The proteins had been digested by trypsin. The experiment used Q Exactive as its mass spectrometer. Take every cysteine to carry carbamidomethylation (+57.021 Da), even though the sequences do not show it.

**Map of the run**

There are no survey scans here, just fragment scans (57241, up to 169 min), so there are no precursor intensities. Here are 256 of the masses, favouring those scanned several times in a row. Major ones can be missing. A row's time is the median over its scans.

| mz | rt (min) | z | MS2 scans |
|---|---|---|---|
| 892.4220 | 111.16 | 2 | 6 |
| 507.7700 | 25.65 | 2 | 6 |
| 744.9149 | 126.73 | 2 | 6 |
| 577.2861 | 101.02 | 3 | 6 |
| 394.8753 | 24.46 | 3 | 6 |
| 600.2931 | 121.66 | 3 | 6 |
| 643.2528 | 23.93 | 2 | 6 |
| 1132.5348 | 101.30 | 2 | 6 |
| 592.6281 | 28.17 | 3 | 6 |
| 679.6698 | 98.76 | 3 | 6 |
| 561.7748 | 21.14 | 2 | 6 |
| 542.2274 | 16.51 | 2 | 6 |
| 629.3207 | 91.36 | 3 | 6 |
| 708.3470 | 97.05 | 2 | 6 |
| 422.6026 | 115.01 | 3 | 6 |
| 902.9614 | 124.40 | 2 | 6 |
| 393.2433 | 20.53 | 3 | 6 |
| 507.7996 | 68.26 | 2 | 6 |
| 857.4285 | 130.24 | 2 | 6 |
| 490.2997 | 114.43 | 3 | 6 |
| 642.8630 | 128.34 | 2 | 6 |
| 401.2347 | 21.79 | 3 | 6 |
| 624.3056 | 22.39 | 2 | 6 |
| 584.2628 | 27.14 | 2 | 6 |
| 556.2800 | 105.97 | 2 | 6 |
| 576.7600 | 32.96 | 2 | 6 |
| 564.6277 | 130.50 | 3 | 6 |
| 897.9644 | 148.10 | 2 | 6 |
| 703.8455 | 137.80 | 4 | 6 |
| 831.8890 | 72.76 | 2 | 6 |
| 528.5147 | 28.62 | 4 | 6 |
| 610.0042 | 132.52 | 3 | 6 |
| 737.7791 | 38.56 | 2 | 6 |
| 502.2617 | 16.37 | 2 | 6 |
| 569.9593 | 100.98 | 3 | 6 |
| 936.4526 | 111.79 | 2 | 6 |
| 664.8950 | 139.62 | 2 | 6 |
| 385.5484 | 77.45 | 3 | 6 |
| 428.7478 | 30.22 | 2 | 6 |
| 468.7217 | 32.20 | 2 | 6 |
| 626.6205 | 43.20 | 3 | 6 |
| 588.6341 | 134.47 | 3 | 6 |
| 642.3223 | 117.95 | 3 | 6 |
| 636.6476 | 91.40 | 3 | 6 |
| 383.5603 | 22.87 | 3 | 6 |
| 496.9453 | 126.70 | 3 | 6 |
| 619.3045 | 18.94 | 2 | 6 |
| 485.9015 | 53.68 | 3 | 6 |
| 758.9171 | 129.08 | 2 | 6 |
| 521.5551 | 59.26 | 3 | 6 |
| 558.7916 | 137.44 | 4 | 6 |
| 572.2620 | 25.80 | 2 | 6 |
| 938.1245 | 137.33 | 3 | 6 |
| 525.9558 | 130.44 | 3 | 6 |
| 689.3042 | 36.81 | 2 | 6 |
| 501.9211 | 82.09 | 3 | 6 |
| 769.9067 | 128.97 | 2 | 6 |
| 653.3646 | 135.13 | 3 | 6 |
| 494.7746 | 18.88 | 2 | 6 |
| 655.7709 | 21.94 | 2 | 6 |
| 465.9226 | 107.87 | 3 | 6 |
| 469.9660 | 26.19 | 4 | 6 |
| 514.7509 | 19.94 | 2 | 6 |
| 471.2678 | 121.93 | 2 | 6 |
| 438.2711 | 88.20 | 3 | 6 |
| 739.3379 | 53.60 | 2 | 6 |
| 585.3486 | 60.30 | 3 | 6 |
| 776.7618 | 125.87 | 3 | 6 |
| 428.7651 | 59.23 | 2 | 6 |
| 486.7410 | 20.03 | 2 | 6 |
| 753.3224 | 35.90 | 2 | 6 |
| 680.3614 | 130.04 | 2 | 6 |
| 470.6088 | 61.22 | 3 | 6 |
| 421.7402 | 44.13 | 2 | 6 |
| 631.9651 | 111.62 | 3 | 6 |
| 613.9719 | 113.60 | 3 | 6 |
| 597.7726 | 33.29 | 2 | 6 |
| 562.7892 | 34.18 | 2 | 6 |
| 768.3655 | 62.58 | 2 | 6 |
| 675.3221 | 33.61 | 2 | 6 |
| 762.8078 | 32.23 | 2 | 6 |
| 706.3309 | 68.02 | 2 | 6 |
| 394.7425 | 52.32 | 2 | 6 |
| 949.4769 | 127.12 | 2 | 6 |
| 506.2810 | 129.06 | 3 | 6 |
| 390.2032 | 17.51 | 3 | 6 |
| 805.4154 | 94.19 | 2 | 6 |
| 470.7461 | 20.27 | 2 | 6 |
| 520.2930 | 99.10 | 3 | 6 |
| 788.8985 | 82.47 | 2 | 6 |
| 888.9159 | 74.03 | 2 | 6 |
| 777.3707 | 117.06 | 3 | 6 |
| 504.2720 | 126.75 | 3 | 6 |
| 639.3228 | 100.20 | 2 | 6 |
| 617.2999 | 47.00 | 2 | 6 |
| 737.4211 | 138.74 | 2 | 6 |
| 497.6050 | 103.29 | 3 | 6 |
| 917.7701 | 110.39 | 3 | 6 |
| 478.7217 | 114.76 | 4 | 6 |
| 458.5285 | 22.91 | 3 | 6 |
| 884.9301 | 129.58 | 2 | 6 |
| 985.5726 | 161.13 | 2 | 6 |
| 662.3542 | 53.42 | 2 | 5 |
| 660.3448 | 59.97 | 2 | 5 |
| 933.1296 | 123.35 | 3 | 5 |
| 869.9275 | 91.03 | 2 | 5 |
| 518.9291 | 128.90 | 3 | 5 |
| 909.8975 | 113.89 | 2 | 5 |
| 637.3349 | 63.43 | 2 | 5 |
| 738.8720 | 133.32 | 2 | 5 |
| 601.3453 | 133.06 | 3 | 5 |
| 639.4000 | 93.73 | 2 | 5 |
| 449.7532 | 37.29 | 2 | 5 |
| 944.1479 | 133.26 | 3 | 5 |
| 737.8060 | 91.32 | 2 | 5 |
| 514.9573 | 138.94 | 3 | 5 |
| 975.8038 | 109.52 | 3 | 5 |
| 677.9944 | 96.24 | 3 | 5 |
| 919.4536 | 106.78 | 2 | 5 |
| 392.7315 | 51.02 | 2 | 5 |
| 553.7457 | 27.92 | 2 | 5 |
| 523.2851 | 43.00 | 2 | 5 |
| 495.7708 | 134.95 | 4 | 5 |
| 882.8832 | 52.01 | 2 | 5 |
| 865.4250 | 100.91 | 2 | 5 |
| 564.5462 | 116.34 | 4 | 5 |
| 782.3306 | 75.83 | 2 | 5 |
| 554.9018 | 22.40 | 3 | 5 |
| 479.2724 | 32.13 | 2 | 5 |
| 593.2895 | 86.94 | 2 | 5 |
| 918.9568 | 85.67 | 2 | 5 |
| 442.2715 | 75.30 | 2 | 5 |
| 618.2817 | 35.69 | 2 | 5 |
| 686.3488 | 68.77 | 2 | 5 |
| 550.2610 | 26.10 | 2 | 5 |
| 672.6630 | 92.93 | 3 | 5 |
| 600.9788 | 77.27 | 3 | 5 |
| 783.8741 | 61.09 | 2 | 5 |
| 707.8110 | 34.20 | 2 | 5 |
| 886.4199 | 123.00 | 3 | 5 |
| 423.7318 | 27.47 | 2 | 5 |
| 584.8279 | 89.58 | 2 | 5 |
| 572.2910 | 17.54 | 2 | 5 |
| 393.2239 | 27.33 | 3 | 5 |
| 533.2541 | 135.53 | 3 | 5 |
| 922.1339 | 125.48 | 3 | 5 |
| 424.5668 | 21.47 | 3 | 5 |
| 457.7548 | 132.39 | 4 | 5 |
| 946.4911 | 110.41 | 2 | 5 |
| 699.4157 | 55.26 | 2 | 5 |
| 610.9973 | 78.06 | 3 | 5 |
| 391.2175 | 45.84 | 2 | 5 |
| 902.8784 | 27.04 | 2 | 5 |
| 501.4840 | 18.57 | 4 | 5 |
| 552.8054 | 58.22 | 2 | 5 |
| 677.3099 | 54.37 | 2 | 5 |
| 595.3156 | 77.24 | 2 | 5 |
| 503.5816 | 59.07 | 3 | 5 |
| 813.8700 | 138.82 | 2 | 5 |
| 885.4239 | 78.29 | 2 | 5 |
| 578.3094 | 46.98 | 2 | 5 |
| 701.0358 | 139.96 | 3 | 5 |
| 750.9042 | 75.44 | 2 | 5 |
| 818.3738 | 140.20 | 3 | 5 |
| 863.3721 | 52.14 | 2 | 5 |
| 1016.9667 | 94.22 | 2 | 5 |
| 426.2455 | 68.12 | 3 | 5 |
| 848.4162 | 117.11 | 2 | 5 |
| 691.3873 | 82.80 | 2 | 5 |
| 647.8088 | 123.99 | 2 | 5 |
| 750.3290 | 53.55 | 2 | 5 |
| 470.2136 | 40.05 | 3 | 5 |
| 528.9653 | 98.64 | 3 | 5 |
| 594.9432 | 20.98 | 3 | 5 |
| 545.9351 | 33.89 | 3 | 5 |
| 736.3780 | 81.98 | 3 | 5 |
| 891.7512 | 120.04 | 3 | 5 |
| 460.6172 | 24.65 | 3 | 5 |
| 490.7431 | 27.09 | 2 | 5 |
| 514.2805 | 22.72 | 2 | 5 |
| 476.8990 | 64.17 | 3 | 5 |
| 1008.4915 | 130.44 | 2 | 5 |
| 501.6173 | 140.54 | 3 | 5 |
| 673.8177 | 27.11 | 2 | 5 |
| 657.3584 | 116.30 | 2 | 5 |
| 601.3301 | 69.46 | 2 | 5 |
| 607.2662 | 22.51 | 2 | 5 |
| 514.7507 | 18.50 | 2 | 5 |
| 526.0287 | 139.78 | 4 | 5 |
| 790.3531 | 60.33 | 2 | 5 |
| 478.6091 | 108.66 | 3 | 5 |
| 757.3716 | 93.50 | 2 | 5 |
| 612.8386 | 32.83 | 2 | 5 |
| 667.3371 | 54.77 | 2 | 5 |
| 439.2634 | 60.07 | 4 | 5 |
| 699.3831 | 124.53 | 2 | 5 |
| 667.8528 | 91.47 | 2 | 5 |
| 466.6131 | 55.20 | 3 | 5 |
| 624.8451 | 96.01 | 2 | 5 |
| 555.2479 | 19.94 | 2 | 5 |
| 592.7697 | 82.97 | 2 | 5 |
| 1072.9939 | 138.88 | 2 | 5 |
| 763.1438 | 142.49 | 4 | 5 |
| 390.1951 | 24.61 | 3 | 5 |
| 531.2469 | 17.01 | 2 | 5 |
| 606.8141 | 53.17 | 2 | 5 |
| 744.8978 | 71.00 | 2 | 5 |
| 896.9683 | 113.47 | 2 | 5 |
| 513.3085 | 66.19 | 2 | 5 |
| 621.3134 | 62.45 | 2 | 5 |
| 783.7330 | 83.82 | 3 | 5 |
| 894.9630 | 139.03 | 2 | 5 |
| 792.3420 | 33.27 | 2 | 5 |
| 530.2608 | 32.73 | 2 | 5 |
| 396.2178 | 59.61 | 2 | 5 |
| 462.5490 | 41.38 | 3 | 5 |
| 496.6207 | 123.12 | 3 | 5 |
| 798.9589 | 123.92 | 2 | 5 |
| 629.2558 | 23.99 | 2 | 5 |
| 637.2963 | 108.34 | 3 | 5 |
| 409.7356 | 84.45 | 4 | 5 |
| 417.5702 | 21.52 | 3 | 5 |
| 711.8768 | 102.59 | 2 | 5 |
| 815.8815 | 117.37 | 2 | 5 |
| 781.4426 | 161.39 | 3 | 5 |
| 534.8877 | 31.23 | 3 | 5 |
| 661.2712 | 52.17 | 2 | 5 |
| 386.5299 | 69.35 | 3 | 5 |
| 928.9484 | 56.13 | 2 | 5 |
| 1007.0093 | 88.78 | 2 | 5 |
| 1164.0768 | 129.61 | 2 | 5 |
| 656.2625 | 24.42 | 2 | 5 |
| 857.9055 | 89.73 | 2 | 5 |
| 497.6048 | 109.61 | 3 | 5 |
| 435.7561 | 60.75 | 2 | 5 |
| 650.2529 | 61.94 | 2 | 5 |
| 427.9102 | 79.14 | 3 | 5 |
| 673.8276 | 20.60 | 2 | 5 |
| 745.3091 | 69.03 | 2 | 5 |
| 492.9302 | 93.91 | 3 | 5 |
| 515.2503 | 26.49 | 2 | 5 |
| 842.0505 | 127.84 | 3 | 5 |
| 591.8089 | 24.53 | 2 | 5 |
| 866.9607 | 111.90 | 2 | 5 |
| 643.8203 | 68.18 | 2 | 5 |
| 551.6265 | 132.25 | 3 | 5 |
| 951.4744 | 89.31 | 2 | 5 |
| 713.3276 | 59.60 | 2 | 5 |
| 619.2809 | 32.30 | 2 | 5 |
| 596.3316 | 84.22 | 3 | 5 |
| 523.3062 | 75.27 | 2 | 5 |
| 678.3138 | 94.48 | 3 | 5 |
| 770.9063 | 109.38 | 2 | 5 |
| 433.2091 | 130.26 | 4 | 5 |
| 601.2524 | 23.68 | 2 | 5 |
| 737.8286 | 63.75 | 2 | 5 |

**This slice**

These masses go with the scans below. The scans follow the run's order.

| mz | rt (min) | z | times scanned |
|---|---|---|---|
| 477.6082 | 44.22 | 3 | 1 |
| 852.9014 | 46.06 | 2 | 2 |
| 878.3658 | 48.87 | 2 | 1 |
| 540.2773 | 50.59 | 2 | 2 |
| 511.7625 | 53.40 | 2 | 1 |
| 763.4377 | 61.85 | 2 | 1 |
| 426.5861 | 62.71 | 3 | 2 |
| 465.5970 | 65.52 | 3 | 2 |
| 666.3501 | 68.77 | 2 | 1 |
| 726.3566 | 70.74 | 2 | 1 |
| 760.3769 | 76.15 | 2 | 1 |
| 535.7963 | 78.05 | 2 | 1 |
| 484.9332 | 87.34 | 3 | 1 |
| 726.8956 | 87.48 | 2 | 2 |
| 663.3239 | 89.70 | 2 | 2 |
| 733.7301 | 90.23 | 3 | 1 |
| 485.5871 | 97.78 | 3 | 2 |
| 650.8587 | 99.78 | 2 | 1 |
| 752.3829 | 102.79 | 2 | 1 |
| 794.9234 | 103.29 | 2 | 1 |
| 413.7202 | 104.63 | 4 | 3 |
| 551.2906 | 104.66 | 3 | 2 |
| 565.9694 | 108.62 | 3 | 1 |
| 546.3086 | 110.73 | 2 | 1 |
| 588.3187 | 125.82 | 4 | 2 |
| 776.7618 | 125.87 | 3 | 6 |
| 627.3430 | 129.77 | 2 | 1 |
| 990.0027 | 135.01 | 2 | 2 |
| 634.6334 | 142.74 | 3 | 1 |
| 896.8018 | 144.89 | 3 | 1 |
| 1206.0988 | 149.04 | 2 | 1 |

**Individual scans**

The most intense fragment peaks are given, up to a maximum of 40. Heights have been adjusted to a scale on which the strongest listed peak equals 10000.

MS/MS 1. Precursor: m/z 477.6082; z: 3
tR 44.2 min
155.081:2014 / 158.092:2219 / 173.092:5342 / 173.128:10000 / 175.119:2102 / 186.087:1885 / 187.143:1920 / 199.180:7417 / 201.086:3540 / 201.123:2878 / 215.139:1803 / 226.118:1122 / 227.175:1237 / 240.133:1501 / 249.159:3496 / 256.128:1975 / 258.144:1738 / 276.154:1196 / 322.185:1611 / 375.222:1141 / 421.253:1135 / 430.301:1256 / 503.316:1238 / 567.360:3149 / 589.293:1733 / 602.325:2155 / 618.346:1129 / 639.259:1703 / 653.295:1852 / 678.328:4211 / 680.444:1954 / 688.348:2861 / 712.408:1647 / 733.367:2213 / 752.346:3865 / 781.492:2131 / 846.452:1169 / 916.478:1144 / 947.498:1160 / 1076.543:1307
Rank 1: LIKETLDDKVEK (near certain)
Assigned peaks:
199.180 a2
227.175 b2
258.144 y2-H2O
276.154 y2
375.222 y3
503.316 y4
618.346 y5
733.367 y6
846.452 y7
947.498 y8
1076.543 y9

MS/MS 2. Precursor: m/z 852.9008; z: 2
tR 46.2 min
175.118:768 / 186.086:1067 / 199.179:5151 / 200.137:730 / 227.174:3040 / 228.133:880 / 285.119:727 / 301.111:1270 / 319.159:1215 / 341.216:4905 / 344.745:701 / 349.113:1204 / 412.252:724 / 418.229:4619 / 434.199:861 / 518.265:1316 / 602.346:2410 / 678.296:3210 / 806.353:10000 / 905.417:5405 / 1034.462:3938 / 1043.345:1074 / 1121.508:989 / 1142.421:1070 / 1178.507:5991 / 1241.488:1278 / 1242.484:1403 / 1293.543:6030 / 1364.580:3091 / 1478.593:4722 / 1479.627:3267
Rank 1: IINADGSEVGACGNATR (near certain)
Assigned peaks:
175.118 y1
186.086 internal NA
199.179 a2
200.137 internal IN-CO
227.174 b2
228.133 internal IN
301.111 internal NAD
341.216 b3
412.252 b4
518.265 y5
678.296 y6
806.353 y8
905.417 y9
1034.462 y10
1121.508 y11
1178.507 y12
1293.543 y13
1364.580 y14

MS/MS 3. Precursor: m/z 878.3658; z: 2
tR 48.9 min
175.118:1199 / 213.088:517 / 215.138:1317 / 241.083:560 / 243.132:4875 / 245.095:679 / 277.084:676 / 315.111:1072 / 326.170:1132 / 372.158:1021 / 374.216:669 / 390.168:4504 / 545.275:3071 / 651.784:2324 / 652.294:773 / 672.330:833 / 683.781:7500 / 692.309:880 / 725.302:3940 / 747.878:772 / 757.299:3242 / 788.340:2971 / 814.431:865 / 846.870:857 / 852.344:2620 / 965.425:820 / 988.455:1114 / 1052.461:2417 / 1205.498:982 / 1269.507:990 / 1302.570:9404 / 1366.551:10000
Rank 1: IEM[Oxidation]PGCSLCM[Oxidation]GNQAR (near certain)
Assigned peaks:
175.118 y1
215.138 a2
243.132 b2
245.095 internal M[Oxidation]P
277.084 internal EM[Oxidation]
315.111 internal PGC
326.170 b3-CH4SO
372.158 b3-H2O
374.216 y3
390.168 b3
545.275 y5
651.784 y12-CH4SO 2+
683.781 y12 2+
692.309 y6
725.302 y13-CH4SO 2+
757.299 y13 2+
788.340 y7-CH4SO
852.344 y7
965.425 y8
988.455 y9-CH4SO
1052.461 y9
1269.507 y11
1302.570 y12-CH4SO
1366.551 y12

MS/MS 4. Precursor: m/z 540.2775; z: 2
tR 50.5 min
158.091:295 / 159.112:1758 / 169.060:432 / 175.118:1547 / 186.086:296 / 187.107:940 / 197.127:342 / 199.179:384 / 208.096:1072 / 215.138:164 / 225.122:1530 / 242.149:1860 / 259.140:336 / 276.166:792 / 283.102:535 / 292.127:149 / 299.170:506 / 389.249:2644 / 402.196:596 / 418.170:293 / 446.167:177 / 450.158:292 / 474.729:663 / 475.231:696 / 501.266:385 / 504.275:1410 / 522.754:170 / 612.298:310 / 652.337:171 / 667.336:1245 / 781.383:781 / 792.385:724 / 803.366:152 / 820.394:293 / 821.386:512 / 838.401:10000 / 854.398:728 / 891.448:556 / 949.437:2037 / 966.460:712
Rank 1: LQGNYDLTR (near certain)
Assigned peaks:
158.091 y1-NH3
175.118 y1
186.086 internal QG
197.127 internal LT-H2O
215.138 internal LT
225.122 b2-NH3
242.149 b2
259.140 y2-NH3
276.166 y2
299.170 b3
389.249 y3
450.158 internal GNYD
474.729 y8-H2O 2+
475.231 y8-H2O 2+ isotope
504.275 y4
667.336 y5
781.383 y6
820.394 y7-H2O
838.401 y7
949.437 y8-NH3
966.460 y8

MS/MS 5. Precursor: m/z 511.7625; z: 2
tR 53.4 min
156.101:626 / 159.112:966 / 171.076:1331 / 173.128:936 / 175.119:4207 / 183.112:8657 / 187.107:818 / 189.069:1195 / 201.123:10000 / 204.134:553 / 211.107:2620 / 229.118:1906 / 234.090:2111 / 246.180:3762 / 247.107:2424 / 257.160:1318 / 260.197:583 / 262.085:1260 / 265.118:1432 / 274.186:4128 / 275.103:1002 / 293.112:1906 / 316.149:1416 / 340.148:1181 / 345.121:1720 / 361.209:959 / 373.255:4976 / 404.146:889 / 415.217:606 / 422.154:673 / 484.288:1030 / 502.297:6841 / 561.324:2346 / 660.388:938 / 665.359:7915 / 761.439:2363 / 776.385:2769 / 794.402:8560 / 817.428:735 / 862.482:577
Rank 1: EVEYEVVR (near certain)
Assigned peaks:
175.119 y1
201.123 a2
211.107 b2-H2O
229.118 b2
257.160 y2-NH3
265.118 internal EY-CO
274.186 y2
275.103 internal EY-H2O
293.112 internal EY
340.148 b3-H2O
373.255 y3
404.146 internal EYE-H2O
422.154 internal EYE
484.288 y4-H2O
502.297 y4
665.359 y5
776.385 y6-H2O
794.402 y6

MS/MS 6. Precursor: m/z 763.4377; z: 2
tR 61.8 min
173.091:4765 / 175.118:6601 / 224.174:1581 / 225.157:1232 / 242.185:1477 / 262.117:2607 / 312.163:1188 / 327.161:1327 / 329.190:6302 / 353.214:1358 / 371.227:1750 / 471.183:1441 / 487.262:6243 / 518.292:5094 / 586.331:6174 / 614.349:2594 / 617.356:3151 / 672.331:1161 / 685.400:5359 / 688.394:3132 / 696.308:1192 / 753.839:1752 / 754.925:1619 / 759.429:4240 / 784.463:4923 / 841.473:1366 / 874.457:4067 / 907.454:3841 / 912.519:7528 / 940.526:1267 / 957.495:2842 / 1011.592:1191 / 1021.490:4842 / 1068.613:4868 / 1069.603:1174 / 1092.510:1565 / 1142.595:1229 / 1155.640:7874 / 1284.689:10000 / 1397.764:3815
Rank 1: KVEAGQQVVVGTPGR selected as M+1 (very likely)
Assigned peaks:
175.118 y1
312.163 y3-NH3
329.190 y3
487.262 y5
586.331 y6
685.400 y7
784.463 y8
912.519 y9

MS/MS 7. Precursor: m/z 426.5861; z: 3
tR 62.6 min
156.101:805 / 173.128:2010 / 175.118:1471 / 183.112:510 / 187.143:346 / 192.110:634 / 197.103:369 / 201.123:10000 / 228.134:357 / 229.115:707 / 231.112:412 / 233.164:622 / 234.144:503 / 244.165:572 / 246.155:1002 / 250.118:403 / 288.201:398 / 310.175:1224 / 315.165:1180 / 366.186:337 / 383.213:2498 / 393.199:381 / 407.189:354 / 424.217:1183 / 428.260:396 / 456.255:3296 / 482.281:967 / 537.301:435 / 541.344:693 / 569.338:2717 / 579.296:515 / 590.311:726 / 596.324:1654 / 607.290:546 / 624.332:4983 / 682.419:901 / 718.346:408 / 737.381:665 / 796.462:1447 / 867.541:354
Rank 1: GRLEILNVHAR (near certain)
Assigned peaks:
175.118 y1
192.110 y3 2+
197.103 b2-NH3
246.155 y2
366.186 y3-NH3
383.213 y3
428.260 a4
456.255 b4
482.281 y4
541.344 a5
569.338 b5
579.296 y5-NH3
596.324 y5
682.419 b6
796.462 b7

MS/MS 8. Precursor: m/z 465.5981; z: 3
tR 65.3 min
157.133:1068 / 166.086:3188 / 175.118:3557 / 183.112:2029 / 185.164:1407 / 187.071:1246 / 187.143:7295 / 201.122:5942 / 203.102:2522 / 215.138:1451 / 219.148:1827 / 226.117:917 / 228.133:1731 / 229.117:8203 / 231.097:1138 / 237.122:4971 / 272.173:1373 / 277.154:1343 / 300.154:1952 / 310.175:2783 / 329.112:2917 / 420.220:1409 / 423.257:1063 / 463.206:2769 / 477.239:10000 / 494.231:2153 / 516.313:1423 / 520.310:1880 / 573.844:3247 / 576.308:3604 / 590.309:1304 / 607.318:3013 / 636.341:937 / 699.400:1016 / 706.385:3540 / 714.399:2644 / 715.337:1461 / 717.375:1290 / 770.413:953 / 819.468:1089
Rank 1: QVHEIVLVGGSTR (near certain)
Assigned peaks:
175.118 y1
228.133 b2
420.220 y4
477.239 y5
494.231 b4
576.308 y6
607.318 b5
706.385 b6
819.468 b7

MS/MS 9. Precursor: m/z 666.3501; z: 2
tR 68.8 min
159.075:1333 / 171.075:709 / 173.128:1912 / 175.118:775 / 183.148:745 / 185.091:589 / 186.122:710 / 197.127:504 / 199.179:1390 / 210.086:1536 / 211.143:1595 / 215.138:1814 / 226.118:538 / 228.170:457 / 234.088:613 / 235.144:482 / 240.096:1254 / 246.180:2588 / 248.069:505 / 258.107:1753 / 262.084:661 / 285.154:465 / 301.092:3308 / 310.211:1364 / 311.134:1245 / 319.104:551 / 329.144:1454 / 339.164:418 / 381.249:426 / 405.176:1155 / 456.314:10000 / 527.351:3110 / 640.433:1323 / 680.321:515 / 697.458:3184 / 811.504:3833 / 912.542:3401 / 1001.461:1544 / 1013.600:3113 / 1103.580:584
Rank 1: ASCTTNGLAPLVK (near certain)
Assigned peaks:
159.075 b2
183.148 internal PL-CO
211.143 internal PL
228.170 y2-H2O
234.088 internal CT-CO
246.180 y2
248.069 internal SC
262.084 internal CT
285.154 internal NGL
301.092 b3-H2O
310.211 internal PLV
319.104 b3
381.249 internal APLV
456.314 y4
527.351 y5
640.433 y6
697.458 y7
811.504 y8
912.542 y9
1013.600 y10

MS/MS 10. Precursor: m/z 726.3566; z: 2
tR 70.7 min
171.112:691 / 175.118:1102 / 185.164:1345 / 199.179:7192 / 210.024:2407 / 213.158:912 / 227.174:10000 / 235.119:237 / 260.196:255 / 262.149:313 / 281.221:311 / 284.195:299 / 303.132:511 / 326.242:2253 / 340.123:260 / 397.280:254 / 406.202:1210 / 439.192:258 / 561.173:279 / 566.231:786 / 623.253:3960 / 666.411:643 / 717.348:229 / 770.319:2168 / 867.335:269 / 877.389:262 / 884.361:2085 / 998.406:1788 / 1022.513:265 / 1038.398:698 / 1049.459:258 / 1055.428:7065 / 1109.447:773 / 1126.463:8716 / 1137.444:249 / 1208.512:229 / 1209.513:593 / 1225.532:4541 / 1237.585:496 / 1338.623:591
Rank 1: ILVAGNNFGCGSSR (near certain)
Assigned peaks:
171.112 internal VA
175.118 y1
185.164 internal LV-CO
199.179 a2
213.158 internal LV
227.174 b2
262.149 y2
284.195 internal LVA
326.242 b3
397.280 b4
406.202 y4
566.231 y5
623.253 y6
717.348 parent-H2O 2+
770.319 y7
867.335 y8-NH3
884.361 y8
998.406 y9
1038.398 y10-NH3
1055.428 y10
1109.447 y11-NH3
1126.463 y11
1208.512 y12-NH3
1225.532 y12
1338.623 y13

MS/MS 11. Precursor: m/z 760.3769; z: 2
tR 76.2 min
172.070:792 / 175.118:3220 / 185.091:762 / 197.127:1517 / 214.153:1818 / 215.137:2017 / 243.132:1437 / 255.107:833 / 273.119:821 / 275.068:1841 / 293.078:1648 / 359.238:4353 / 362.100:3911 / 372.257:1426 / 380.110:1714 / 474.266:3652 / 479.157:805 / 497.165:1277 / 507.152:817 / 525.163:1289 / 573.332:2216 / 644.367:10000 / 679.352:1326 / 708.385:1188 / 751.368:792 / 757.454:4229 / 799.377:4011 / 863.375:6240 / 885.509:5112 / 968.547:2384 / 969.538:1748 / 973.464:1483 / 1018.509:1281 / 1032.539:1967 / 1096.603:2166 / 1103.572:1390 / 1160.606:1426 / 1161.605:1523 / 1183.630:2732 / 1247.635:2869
Rank 1: NGTSGAM[Oxidation]QIAVDAIR (near certain)
Assigned peaks:
172.070 b2
175.118 y1
255.107 b3-H2O
273.119 b3
359.238 y3
474.266 y4
573.332 y5
644.367 y6
751.368 parent-H2O 2+
757.454 y7
885.509 y8
968.547 y9-CH4SO
1032.539 y9
1096.603 y11-CH4SO
1103.572 y10
1160.606 y11
1161.605 y11 isotope
1183.630 y12-CH4SO
1247.635 y12

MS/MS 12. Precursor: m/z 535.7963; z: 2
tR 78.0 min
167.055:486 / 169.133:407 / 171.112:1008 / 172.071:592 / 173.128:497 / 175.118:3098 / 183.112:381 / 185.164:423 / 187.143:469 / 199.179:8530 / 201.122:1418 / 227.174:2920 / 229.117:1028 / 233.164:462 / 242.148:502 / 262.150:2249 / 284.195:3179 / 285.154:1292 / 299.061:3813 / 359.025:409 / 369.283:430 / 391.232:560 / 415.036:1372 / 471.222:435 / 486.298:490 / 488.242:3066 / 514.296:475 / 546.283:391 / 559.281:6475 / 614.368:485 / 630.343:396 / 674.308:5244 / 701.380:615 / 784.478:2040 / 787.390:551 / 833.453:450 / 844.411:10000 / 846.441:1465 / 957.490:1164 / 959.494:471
Rank 1: LLGIDAPESR (near certain)
Assigned peaks:
171.112 internal LG
175.118 y1
199.179 a2
201.122 internal ID-CO
227.174 b2
229.117 internal ID
262.150 y2
284.195 b3
471.222 y4-NH3
488.242 y4
559.281 y5
674.308 y6
787.390 y7
844.411 y8
957.490 y9

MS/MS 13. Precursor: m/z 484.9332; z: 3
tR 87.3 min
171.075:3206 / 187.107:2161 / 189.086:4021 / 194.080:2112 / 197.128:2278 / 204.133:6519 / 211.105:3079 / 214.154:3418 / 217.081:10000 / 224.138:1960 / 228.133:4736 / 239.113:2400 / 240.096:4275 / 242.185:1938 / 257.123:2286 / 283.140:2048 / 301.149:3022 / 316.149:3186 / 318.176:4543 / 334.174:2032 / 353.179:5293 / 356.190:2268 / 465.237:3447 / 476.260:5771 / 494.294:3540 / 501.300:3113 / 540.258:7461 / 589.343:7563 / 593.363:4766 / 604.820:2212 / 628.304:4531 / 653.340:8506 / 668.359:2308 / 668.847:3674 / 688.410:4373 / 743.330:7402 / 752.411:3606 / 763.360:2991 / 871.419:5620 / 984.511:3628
Rank 1: VQQLIKDYFNGK (near certain)
Assigned peaks:
187.107 y2-NH3
204.133 y2
211.105 b2-NH3
228.133 b2
301.149 y3-NH3
318.176 y3
356.190 b3
465.237 y4
604.820 y10-NH3 2+
628.304 y5
668.359 y11-H2O 2+
668.847 y11-NH3 2+
743.330 y6
871.419 y7
984.511 y8

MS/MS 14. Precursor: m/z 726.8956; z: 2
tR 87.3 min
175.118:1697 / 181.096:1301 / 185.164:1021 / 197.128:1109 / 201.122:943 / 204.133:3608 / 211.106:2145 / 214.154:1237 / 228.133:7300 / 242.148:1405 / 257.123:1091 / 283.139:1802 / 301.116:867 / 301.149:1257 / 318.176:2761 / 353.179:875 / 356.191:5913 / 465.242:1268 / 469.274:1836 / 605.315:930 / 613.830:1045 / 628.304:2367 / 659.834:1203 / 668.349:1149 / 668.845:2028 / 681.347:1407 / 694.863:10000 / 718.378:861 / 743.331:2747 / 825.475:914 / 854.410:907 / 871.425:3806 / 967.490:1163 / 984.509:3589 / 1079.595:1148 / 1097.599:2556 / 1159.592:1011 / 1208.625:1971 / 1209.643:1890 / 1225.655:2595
Same neutral mass as scan 13, in a different charge state and at about the same time. Recurring here: that scan's b3, y2, y3, y4, y5, y6, y7 and y8.
Rank 1: VQQLIKDYFNGK (near certain)
Assigned peaks:
204.133 y2
211.106 b2-NH3
214.154 internal QL-CO
228.133 b2
242.148 internal QL
257.123 internal QQ
301.149 y3-NH3
318.176 y3
356.191 b3
465.242 y4
469.274 b4
628.304 y5
668.349 y11-H2O 2+
668.845 y11-NH3 2+
718.378 parent-NH3 2+
743.331 y6
825.475 b7
871.425 y7
967.490 y8-NH3
984.509 y8
1097.599 y9
1208.625 y10-NH3
1225.655 y10

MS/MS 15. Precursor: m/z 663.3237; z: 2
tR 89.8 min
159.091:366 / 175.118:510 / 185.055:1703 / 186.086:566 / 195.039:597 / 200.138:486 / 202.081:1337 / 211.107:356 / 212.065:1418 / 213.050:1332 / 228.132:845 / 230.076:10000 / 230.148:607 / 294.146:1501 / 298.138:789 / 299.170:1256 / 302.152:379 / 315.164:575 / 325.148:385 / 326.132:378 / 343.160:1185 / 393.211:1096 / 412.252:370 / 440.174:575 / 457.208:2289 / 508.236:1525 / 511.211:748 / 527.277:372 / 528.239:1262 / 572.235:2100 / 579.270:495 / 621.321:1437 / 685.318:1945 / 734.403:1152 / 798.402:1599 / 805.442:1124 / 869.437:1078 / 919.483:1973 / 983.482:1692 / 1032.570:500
Rank 1: no peptide assigned

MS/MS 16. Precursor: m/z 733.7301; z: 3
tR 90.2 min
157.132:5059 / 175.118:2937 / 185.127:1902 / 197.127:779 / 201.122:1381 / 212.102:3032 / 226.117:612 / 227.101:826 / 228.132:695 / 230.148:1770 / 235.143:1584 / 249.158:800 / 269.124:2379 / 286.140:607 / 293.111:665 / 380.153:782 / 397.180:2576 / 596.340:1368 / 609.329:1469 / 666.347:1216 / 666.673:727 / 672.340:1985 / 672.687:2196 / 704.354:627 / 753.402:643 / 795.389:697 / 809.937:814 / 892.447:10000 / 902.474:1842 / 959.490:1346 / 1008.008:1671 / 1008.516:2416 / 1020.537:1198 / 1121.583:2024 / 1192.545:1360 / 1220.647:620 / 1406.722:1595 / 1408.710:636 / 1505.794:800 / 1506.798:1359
Rank 1: ALPNGQIVGEVTKPETINYR (near certain)
Assigned peaks:
157.132 a2
175.118 y1
185.127 b2
201.122 internal VT
212.102 internal PN
227.101 internal PE
228.132 internal IN
230.148 internal TK
269.124 internal PNG
397.180 internal PNGQ
609.329 internal PNGQIV
666.347 y5
753.402 y13 2+
795.389 y6
809.937 y14 2+
892.447 y7
902.474 y16 2+
959.490 y17 2+
1008.008 y18 2+
1008.516 y18 2+ isotope
1020.537 y8
1121.583 y9
1220.647 y10
1406.722 y12
1505.794 y13
1506.798 y13 isotope

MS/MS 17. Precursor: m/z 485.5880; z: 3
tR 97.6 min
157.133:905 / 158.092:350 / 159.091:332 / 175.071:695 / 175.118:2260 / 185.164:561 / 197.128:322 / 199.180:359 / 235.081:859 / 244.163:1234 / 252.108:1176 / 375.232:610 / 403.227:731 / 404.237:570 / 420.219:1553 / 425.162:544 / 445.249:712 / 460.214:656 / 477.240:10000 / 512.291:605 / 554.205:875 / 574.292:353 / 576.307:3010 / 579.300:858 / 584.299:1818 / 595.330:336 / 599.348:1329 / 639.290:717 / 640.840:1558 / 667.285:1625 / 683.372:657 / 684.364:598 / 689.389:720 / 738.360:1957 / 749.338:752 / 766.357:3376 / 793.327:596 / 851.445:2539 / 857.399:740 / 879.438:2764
Rank 1: SSVDEIILVGGSTR and a sodium ion in place of a proton (+21.982 Da), position not fixed by the fragments (very likely)
Assigned peaks:
158.092 y1-NH3
175.071 b2
175.118 y1
420.219 y4
460.214 y5-NH3
477.240 y5
576.307 y6
640.840 y12 2+
684.364 y13 2+
689.389 y7
738.360 a7
766.357 b7
851.445 a8
879.438 b8

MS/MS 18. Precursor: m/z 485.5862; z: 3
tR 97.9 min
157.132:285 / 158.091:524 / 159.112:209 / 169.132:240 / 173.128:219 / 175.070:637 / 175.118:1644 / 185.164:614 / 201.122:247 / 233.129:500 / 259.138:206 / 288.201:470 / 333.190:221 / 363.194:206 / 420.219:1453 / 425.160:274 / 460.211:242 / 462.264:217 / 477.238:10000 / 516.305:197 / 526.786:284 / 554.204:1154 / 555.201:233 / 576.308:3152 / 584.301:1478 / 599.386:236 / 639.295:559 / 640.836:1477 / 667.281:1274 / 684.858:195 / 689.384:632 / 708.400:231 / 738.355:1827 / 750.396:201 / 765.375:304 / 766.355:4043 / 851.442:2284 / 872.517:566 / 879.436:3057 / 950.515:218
Same precursor as scan 17 and at about the same time. The peaks in common include scan 17's b7, b8, y1, y4, y5, y6, y7 and y12 2+.
Rank 1: SSVDEIILVGGSTR, carrying a sodium ion in place of a proton (+21.982 Da) at an undetermined site (very likely)
Assigned peaks:
158.091 y1-NH3
175.070 b2
175.118 y1
259.138 y2-NH3
363.194 y3
420.219 y4
460.211 y5-NH3
477.238 y5
576.308 y6
640.836 y12 2+
689.384 y7
738.355 a7
766.355 b7
851.442 a8
879.436 b8

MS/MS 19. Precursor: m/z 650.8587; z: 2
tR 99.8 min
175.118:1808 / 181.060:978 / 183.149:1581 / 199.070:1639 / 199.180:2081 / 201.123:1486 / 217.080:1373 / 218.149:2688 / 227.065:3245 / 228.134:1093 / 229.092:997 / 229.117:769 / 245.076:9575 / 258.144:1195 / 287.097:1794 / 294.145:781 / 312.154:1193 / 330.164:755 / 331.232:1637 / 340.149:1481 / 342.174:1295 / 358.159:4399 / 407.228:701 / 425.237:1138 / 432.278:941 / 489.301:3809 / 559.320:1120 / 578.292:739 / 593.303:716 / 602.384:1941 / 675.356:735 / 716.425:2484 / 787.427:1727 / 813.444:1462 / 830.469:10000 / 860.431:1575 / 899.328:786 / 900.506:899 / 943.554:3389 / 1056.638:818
Rank 1: EDLINNLGTLAK (near certain)
Assigned peaks:
201.123 y2-NH3
217.080 a2
218.149 y2
227.065 b2-H2O
228.134 internal IN
229.092 internal NN
229.117 internal DL
245.076 b2
330.164 a3
331.232 y3
340.149 b3-H2O
342.174 internal INN
358.159 b3
407.228 y8-NH3 2+
432.278 y4
489.301 y5
602.384 y6
716.425 y7
813.444 y8-NH3
830.469 y8
943.554 y9
1056.638 y10

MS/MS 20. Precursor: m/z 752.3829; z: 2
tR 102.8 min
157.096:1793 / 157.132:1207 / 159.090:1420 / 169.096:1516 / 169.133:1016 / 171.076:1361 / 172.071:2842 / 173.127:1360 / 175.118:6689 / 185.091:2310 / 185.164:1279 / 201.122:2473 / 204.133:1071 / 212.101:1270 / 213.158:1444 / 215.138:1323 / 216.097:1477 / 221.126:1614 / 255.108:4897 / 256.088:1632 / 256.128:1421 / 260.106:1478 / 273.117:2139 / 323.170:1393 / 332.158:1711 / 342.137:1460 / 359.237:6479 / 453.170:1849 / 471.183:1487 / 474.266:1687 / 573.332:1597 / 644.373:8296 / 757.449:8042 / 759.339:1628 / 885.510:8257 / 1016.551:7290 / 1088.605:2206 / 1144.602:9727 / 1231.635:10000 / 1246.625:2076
Against scan 11, the neutral mass is about 15.99 Da lighter. The peaks in common include that scan's b3, y1, y3, y4, y5, y6, y7 and y8. Moved by the same mass: that scan's y9 to 1016.551, y11 to 1144.602, y12 to 1231.635.
Rank 1: NGTSGAMQIAVDAIR (near certain)
Assigned peaks:
172.071 b2
175.118 y1
216.097 internal SGA
255.108 b3-H2O
256.088 b3-NH3
260.106 internal MQ
273.117 b3
342.137 b4-H2O
359.237 y3
471.183 b6-NH3
474.266 y4
573.332 y5
644.373 y6
757.449 y7
885.510 y8
1016.551 y9
1144.602 y11
1231.635 y12

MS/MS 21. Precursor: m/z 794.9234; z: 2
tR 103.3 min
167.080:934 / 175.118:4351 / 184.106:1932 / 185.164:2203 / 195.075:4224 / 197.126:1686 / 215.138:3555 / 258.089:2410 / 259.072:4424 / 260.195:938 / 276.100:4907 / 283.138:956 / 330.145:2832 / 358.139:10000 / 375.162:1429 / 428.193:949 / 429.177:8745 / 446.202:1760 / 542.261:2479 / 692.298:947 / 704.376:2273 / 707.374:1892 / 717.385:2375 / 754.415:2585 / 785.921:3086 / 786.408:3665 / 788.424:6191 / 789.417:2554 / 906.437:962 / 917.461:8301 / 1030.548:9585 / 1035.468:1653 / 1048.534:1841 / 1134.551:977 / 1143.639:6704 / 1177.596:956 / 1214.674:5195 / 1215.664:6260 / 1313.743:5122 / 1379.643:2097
Rank 1: QM[Oxidation]VALIEATQLAER (near certain)
Assigned peaks:
175.118 y1
258.089 b2-H2O
259.072 b2-NH3
276.100 b2
358.139 b3-NH3
375.162 b3
428.193 b4-H2O
429.177 b4-NH3
446.202 b4
542.261 b5-NH3
717.385 y6
785.921 parent-H2O 2+
786.408 parent-NH3 2+
788.424 y7
917.461 y8
1030.548 y9
1143.639 y10
1214.674 y11
1313.743 y12

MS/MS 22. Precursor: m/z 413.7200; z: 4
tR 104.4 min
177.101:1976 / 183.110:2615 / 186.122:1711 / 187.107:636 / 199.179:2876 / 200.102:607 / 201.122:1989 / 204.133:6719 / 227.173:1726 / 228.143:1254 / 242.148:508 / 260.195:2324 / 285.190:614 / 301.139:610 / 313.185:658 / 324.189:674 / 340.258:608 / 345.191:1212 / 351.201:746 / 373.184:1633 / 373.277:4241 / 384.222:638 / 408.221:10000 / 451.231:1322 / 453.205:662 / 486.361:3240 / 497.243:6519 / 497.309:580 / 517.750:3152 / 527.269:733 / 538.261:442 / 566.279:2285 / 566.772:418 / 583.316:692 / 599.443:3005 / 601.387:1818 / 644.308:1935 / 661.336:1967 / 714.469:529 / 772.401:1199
Rank 1: RAPGDFKFDPLGFGK (near certain)
Assigned peaks:
186.122 y2-H2O
187.107 y2-NH3
204.133 y2
228.143 b2
351.201 y3
408.221 y4
451.231 b8-H2O 2+
497.243 b5
517.750 b9 2+
538.261 internal DFKF
566.279 b10 2+
644.308 b6
772.401 b7

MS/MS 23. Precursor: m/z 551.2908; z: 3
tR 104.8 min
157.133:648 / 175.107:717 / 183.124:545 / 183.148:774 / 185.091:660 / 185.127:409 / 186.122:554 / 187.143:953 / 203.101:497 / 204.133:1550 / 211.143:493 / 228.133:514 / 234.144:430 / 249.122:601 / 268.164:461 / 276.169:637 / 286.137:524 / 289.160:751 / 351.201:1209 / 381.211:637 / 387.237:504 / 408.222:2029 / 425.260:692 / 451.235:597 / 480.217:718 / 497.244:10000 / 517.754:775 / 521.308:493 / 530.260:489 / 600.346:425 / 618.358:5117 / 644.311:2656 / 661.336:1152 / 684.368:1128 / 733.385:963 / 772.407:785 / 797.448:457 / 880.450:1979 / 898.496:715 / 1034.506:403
The same neutral mass as scan 22, in a different charge state and at about the same time. Shared peaks include that scan's b5, b6, b7, b9 2+, y2, y3 and y4.
Rank 1: RAPGDFKFDPLGFGK (near certain)
Assigned peaks:
183.148 internal PL-CO
186.122 y2-H2O
204.133 y2
211.143 internal PL
268.164 internal PLG
276.169 internal FK
351.201 y3
408.222 y4
451.235 b8-H2O 2+
480.217 b5-NH3
497.244 b5
517.754 b9 2+
521.308 y5
618.358 y6
644.311 b6
733.385 y7
772.407 b7
880.450 y8
1034.506 b9

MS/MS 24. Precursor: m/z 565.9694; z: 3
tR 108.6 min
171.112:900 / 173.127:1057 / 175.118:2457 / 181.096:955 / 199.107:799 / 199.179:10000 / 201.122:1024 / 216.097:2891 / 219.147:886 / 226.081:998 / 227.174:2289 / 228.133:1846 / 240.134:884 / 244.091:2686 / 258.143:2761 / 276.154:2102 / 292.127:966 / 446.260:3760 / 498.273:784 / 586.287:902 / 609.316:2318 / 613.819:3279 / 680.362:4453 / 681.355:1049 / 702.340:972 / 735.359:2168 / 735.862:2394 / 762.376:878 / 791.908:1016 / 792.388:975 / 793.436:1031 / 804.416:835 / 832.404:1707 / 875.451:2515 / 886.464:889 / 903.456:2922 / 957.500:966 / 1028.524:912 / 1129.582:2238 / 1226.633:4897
Rank 1: unknown

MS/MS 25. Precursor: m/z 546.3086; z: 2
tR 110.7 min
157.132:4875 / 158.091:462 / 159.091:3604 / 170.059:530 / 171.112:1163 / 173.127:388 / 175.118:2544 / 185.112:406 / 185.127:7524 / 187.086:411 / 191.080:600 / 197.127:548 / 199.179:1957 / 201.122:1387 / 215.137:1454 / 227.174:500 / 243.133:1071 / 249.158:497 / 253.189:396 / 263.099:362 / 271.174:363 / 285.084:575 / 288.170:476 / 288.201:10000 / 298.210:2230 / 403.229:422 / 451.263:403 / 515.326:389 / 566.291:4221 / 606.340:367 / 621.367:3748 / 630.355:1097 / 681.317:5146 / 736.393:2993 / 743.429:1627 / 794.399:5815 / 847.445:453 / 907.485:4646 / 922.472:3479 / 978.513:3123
Rank 1: IALLDYDLR (near certain)
Assigned peaks:
157.132 a2
158.091 y1-NH3
175.118 y1
185.127 b2
199.179 internal LL-CO
227.174 internal LL
271.174 y2-NH3
288.201 y2
298.210 b3
403.229 y3
566.291 y4
681.317 y5
794.399 y6
907.485 y7
978.513 y8

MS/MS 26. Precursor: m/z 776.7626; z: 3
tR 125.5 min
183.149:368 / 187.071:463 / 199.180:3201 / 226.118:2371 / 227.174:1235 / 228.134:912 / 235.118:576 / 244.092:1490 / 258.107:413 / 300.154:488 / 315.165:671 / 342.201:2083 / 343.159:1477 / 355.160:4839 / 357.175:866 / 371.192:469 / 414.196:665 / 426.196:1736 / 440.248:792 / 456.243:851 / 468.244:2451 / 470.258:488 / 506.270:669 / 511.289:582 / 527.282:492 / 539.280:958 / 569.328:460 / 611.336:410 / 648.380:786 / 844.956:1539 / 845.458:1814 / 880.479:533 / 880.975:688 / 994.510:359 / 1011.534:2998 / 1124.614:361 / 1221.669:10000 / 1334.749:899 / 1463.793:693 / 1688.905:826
Rank 1: LLDAGVAPQEIPLPHEFLVNR (near certain)
Assigned peaks:
187.071 internal DA
199.180 a2
226.118 internal PQ
227.174 b2
228.134 internal AGV
235.118 internal PH
244.092 internal DAG
258.107 internal QE
300.154 internal LDA
342.201 b3
343.159 internal DAGV
355.160 internal PQE
357.175 internal LDAG
371.192 internal QEI
426.196 internal APQE
468.244 internal PQEI
470.258 b5
506.270 y8 2+
569.328 b6
611.336 y10 2+
648.380 y5
844.956 y14 2+
845.458 y14 2+ isotope
880.479 y15 2+
880.975 y15 2+ isotope
994.510 b10
1011.534 y8
1124.614 y9
1221.669 y10
1334.749 y11
1463.793 y12
1688.905 y14

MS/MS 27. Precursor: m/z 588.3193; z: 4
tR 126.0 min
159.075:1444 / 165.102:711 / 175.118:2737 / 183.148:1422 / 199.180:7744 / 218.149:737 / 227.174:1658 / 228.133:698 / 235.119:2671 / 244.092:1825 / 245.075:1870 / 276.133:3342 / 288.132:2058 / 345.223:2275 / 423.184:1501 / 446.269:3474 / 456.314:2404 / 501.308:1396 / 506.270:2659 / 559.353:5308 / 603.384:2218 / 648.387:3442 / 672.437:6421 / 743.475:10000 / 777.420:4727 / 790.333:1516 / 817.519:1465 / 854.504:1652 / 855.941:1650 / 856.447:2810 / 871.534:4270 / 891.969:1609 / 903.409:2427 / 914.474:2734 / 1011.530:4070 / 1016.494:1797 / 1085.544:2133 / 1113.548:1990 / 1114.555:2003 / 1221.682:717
Relative to scan 26, this peptide measures about 21.98 Da heavier. Recurring here: scan 26's b2, y5, y8, y8 2+ and y10. Shifted by that mass, divided by the ion's charge: scan 26's b10 to 1016.494, y14 2+ to 855.941.
Rank 1: LLDAGVAPQEIPLPHEFLVNR with a sodium ion in place of a proton (+21.982 Da) (unlocalised) (very likely)
Assigned peaks:
175.118 y1
199.180 a2
227.174 b2
228.133 internal AGV
244.092 internal DAG
501.308 y4
506.270 y8 2+
648.387 y5
777.420 y6
855.941 y14 2+
856.447 y14 2+ isotope
914.474 y7
1011.530 y8
1016.494 b10
1221.682 y10

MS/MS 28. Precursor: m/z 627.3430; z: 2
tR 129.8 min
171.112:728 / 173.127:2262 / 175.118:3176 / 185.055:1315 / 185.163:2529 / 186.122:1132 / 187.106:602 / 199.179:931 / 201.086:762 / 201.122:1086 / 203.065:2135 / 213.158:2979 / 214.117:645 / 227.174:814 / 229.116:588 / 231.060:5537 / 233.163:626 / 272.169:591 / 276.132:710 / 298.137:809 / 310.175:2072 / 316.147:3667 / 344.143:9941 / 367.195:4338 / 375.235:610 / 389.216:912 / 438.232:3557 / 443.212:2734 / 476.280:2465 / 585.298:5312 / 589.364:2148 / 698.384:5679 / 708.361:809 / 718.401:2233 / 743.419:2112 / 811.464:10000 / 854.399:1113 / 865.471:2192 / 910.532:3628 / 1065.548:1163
Rank 1: DDLVIIFAGYK (near certain)
Assigned peaks:
185.163 internal LV-CO
199.179 internal II-CO
201.122 internal DL-CO
203.065 a2
213.158 internal LV
227.174 internal II
229.116 internal DL
231.060 b2
276.132 internal FAG
310.175 y2
316.147 a3
344.143 b3
367.195 y3
389.216 internal IFAG
438.232 y4
443.212 b4
585.298 y5
698.384 y6
811.464 y7
910.532 y8

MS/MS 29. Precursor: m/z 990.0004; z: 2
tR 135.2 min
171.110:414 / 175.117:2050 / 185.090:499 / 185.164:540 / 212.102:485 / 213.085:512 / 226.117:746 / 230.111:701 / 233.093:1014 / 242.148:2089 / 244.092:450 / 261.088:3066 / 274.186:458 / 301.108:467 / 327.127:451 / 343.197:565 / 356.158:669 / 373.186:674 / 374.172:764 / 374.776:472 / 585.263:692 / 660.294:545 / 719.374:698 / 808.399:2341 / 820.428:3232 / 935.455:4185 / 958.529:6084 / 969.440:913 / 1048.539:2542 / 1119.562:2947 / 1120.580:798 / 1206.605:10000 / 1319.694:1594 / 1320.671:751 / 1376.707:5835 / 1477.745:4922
Rank 1: EMIQTGISTIDVMNSIAR (very likely)
Assigned peaks:
171.110 internal GI
175.117 y1
212.102 internal QT-H2O
230.111 internal QT
233.093 a2
242.148 internal IQ
261.088 b2
343.197 internal IQT
356.158 b3-H2O
373.186 internal MIQ
374.172 b3
585.263 b5-H2O
660.294 b6
1119.562 y10
1206.605 y11
1319.694 y12
1376.707 y13
1477.745 y14

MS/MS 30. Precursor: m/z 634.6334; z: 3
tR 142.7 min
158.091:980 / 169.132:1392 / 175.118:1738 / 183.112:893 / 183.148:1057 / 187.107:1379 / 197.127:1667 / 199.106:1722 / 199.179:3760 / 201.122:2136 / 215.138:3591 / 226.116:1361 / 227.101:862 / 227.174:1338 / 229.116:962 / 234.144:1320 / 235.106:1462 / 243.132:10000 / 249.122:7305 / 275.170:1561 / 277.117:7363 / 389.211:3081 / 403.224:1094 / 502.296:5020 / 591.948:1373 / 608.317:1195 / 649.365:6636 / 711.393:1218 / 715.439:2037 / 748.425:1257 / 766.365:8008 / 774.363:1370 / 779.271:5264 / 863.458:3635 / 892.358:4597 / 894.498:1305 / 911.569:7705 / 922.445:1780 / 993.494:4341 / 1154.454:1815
Rank 1: AGPEDTEGLFDVFVNAAK plus a sodium ion in place of a proton (+21.982 Da), site not determined (very likely)
Assigned peaks:
201.122 y2-NH3
226.116 b3
403.224 y4
502.296 y5
649.365 y6
748.425 y7
774.363 y14 2+
779.271 b8
863.458 y8
892.358 b9
993.494 y9-NH3
1154.454 b11

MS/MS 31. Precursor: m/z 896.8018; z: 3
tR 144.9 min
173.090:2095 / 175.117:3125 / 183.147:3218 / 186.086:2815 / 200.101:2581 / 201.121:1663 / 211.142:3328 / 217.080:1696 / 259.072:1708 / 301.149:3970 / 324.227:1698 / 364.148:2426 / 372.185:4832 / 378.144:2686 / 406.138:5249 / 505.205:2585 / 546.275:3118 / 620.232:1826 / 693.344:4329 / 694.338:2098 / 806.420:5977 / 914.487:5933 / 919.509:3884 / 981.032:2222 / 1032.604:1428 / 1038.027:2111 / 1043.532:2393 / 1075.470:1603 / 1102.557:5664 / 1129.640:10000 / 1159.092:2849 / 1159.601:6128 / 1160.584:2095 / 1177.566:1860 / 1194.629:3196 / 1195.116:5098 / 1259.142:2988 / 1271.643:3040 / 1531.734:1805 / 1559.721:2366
Rank 1: TAQAIEDFNRGENLPLIIFANWR (near certain)
Assigned peaks:
173.090 b2
175.117 y1
183.147 internal LP-CO
186.086 internal AN
200.101 internal AQ
211.142 internal LP
301.149 b3
324.227 internal LPL
372.185 b4
546.275 y4
693.344 y5
806.420 y6
919.509 y7
1032.604 y8
1038.027 y17 2+
1102.557 y18 2+
1129.640 y9
1159.092 y19 2+
1159.601 y19 2+ isotope
1194.629 y20 2+
1531.734 a14
1559.721 b14

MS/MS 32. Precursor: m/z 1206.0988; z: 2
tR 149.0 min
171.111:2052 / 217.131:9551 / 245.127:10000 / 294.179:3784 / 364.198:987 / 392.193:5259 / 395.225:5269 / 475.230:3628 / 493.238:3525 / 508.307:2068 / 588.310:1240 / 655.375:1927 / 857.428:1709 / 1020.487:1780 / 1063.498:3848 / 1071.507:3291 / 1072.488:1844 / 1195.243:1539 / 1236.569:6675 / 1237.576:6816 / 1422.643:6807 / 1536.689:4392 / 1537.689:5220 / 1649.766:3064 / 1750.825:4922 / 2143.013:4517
Rank 1: GLVPFFTLNWSEYSDFLTFK (very likely)
Assigned peaks:
171.111 b2
217.131 internal PF-CO
245.127 internal PF
294.179 y2
392.193 internal PFF
395.225 y3
493.238 internal PFFT
508.307 y4
655.375 y5
857.428 y7
1020.487 y8
1071.507 y17 2+
1236.569 y10
1237.576 y10 isotope
1422.643 y11
1536.689 y12
1537.689 y12 isotope
1649.766 y13
1750.825 y14

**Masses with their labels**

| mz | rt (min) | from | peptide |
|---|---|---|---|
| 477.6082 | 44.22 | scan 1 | LIKETLDDKVEK |
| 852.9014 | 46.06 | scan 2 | IINADGSEVGACGNATR |
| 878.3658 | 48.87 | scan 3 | IEM[Oxidation]PGCSLCM[Oxidation]GNQAR |
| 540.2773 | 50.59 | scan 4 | LQGNYDLTR |
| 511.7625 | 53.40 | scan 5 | EVEYEVVR |
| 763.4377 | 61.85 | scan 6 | KVEAGQQVVVGTPGR selected as M+1 |
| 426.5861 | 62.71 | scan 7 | GRLEILNVHAR |
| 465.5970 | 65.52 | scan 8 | QVHEIVLVGGSTR |
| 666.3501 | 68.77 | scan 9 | ASCTTNGLAPLVK |
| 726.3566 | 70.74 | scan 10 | ILVAGNNFGCGSSR |
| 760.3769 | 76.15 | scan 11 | NGTSGAM[Oxidation]QIAVDAIR |
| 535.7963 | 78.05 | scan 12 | LLGIDAPESR |
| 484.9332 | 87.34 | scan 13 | VQQLIKDYFNGK |
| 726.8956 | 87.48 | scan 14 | VQQLIKDYFNGK |
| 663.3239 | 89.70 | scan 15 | unknown |
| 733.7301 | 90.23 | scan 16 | ALPNGQIVGEVTKPETINYR |
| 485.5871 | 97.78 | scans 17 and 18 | SSVDEIILVGGSTR plus a sodium ion in place of a proton (+21.982 Da), site not determined |
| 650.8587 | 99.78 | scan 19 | EDLINNLGTLAK |
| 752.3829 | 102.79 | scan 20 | NGTSGAMQIAVDAIR |
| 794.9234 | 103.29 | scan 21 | QM[Oxidation]VALIEATQLAER |
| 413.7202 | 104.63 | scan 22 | RAPGDFKFDPLGFGK |
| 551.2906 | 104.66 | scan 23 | RAPGDFKFDPLGFGK |
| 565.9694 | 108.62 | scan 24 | unknown |
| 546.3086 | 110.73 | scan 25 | IALLDYDLR |
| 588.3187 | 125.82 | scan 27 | LLDAGVAPQEIPLPHEFLVNR plus a sodium ion in place of a proton (+21.982 Da), site not determined |
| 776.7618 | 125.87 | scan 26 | LLDAGVAPQEIPLPHEFLVNR |
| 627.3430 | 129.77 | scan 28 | DDLVIIFAGYK |
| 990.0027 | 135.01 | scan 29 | EMIQTGISTIDVMNSIAR |
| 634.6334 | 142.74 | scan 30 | AGPEDTEGLFDVFVNAAK and a sodium ion in place of a proton (+21.982 Da), position not fixed by the fragments |
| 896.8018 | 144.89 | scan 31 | TAQAIEDFNRGENLPLIIFANWR |
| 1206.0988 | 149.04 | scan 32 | GLVPFFTLNWSEYSDFLTFK |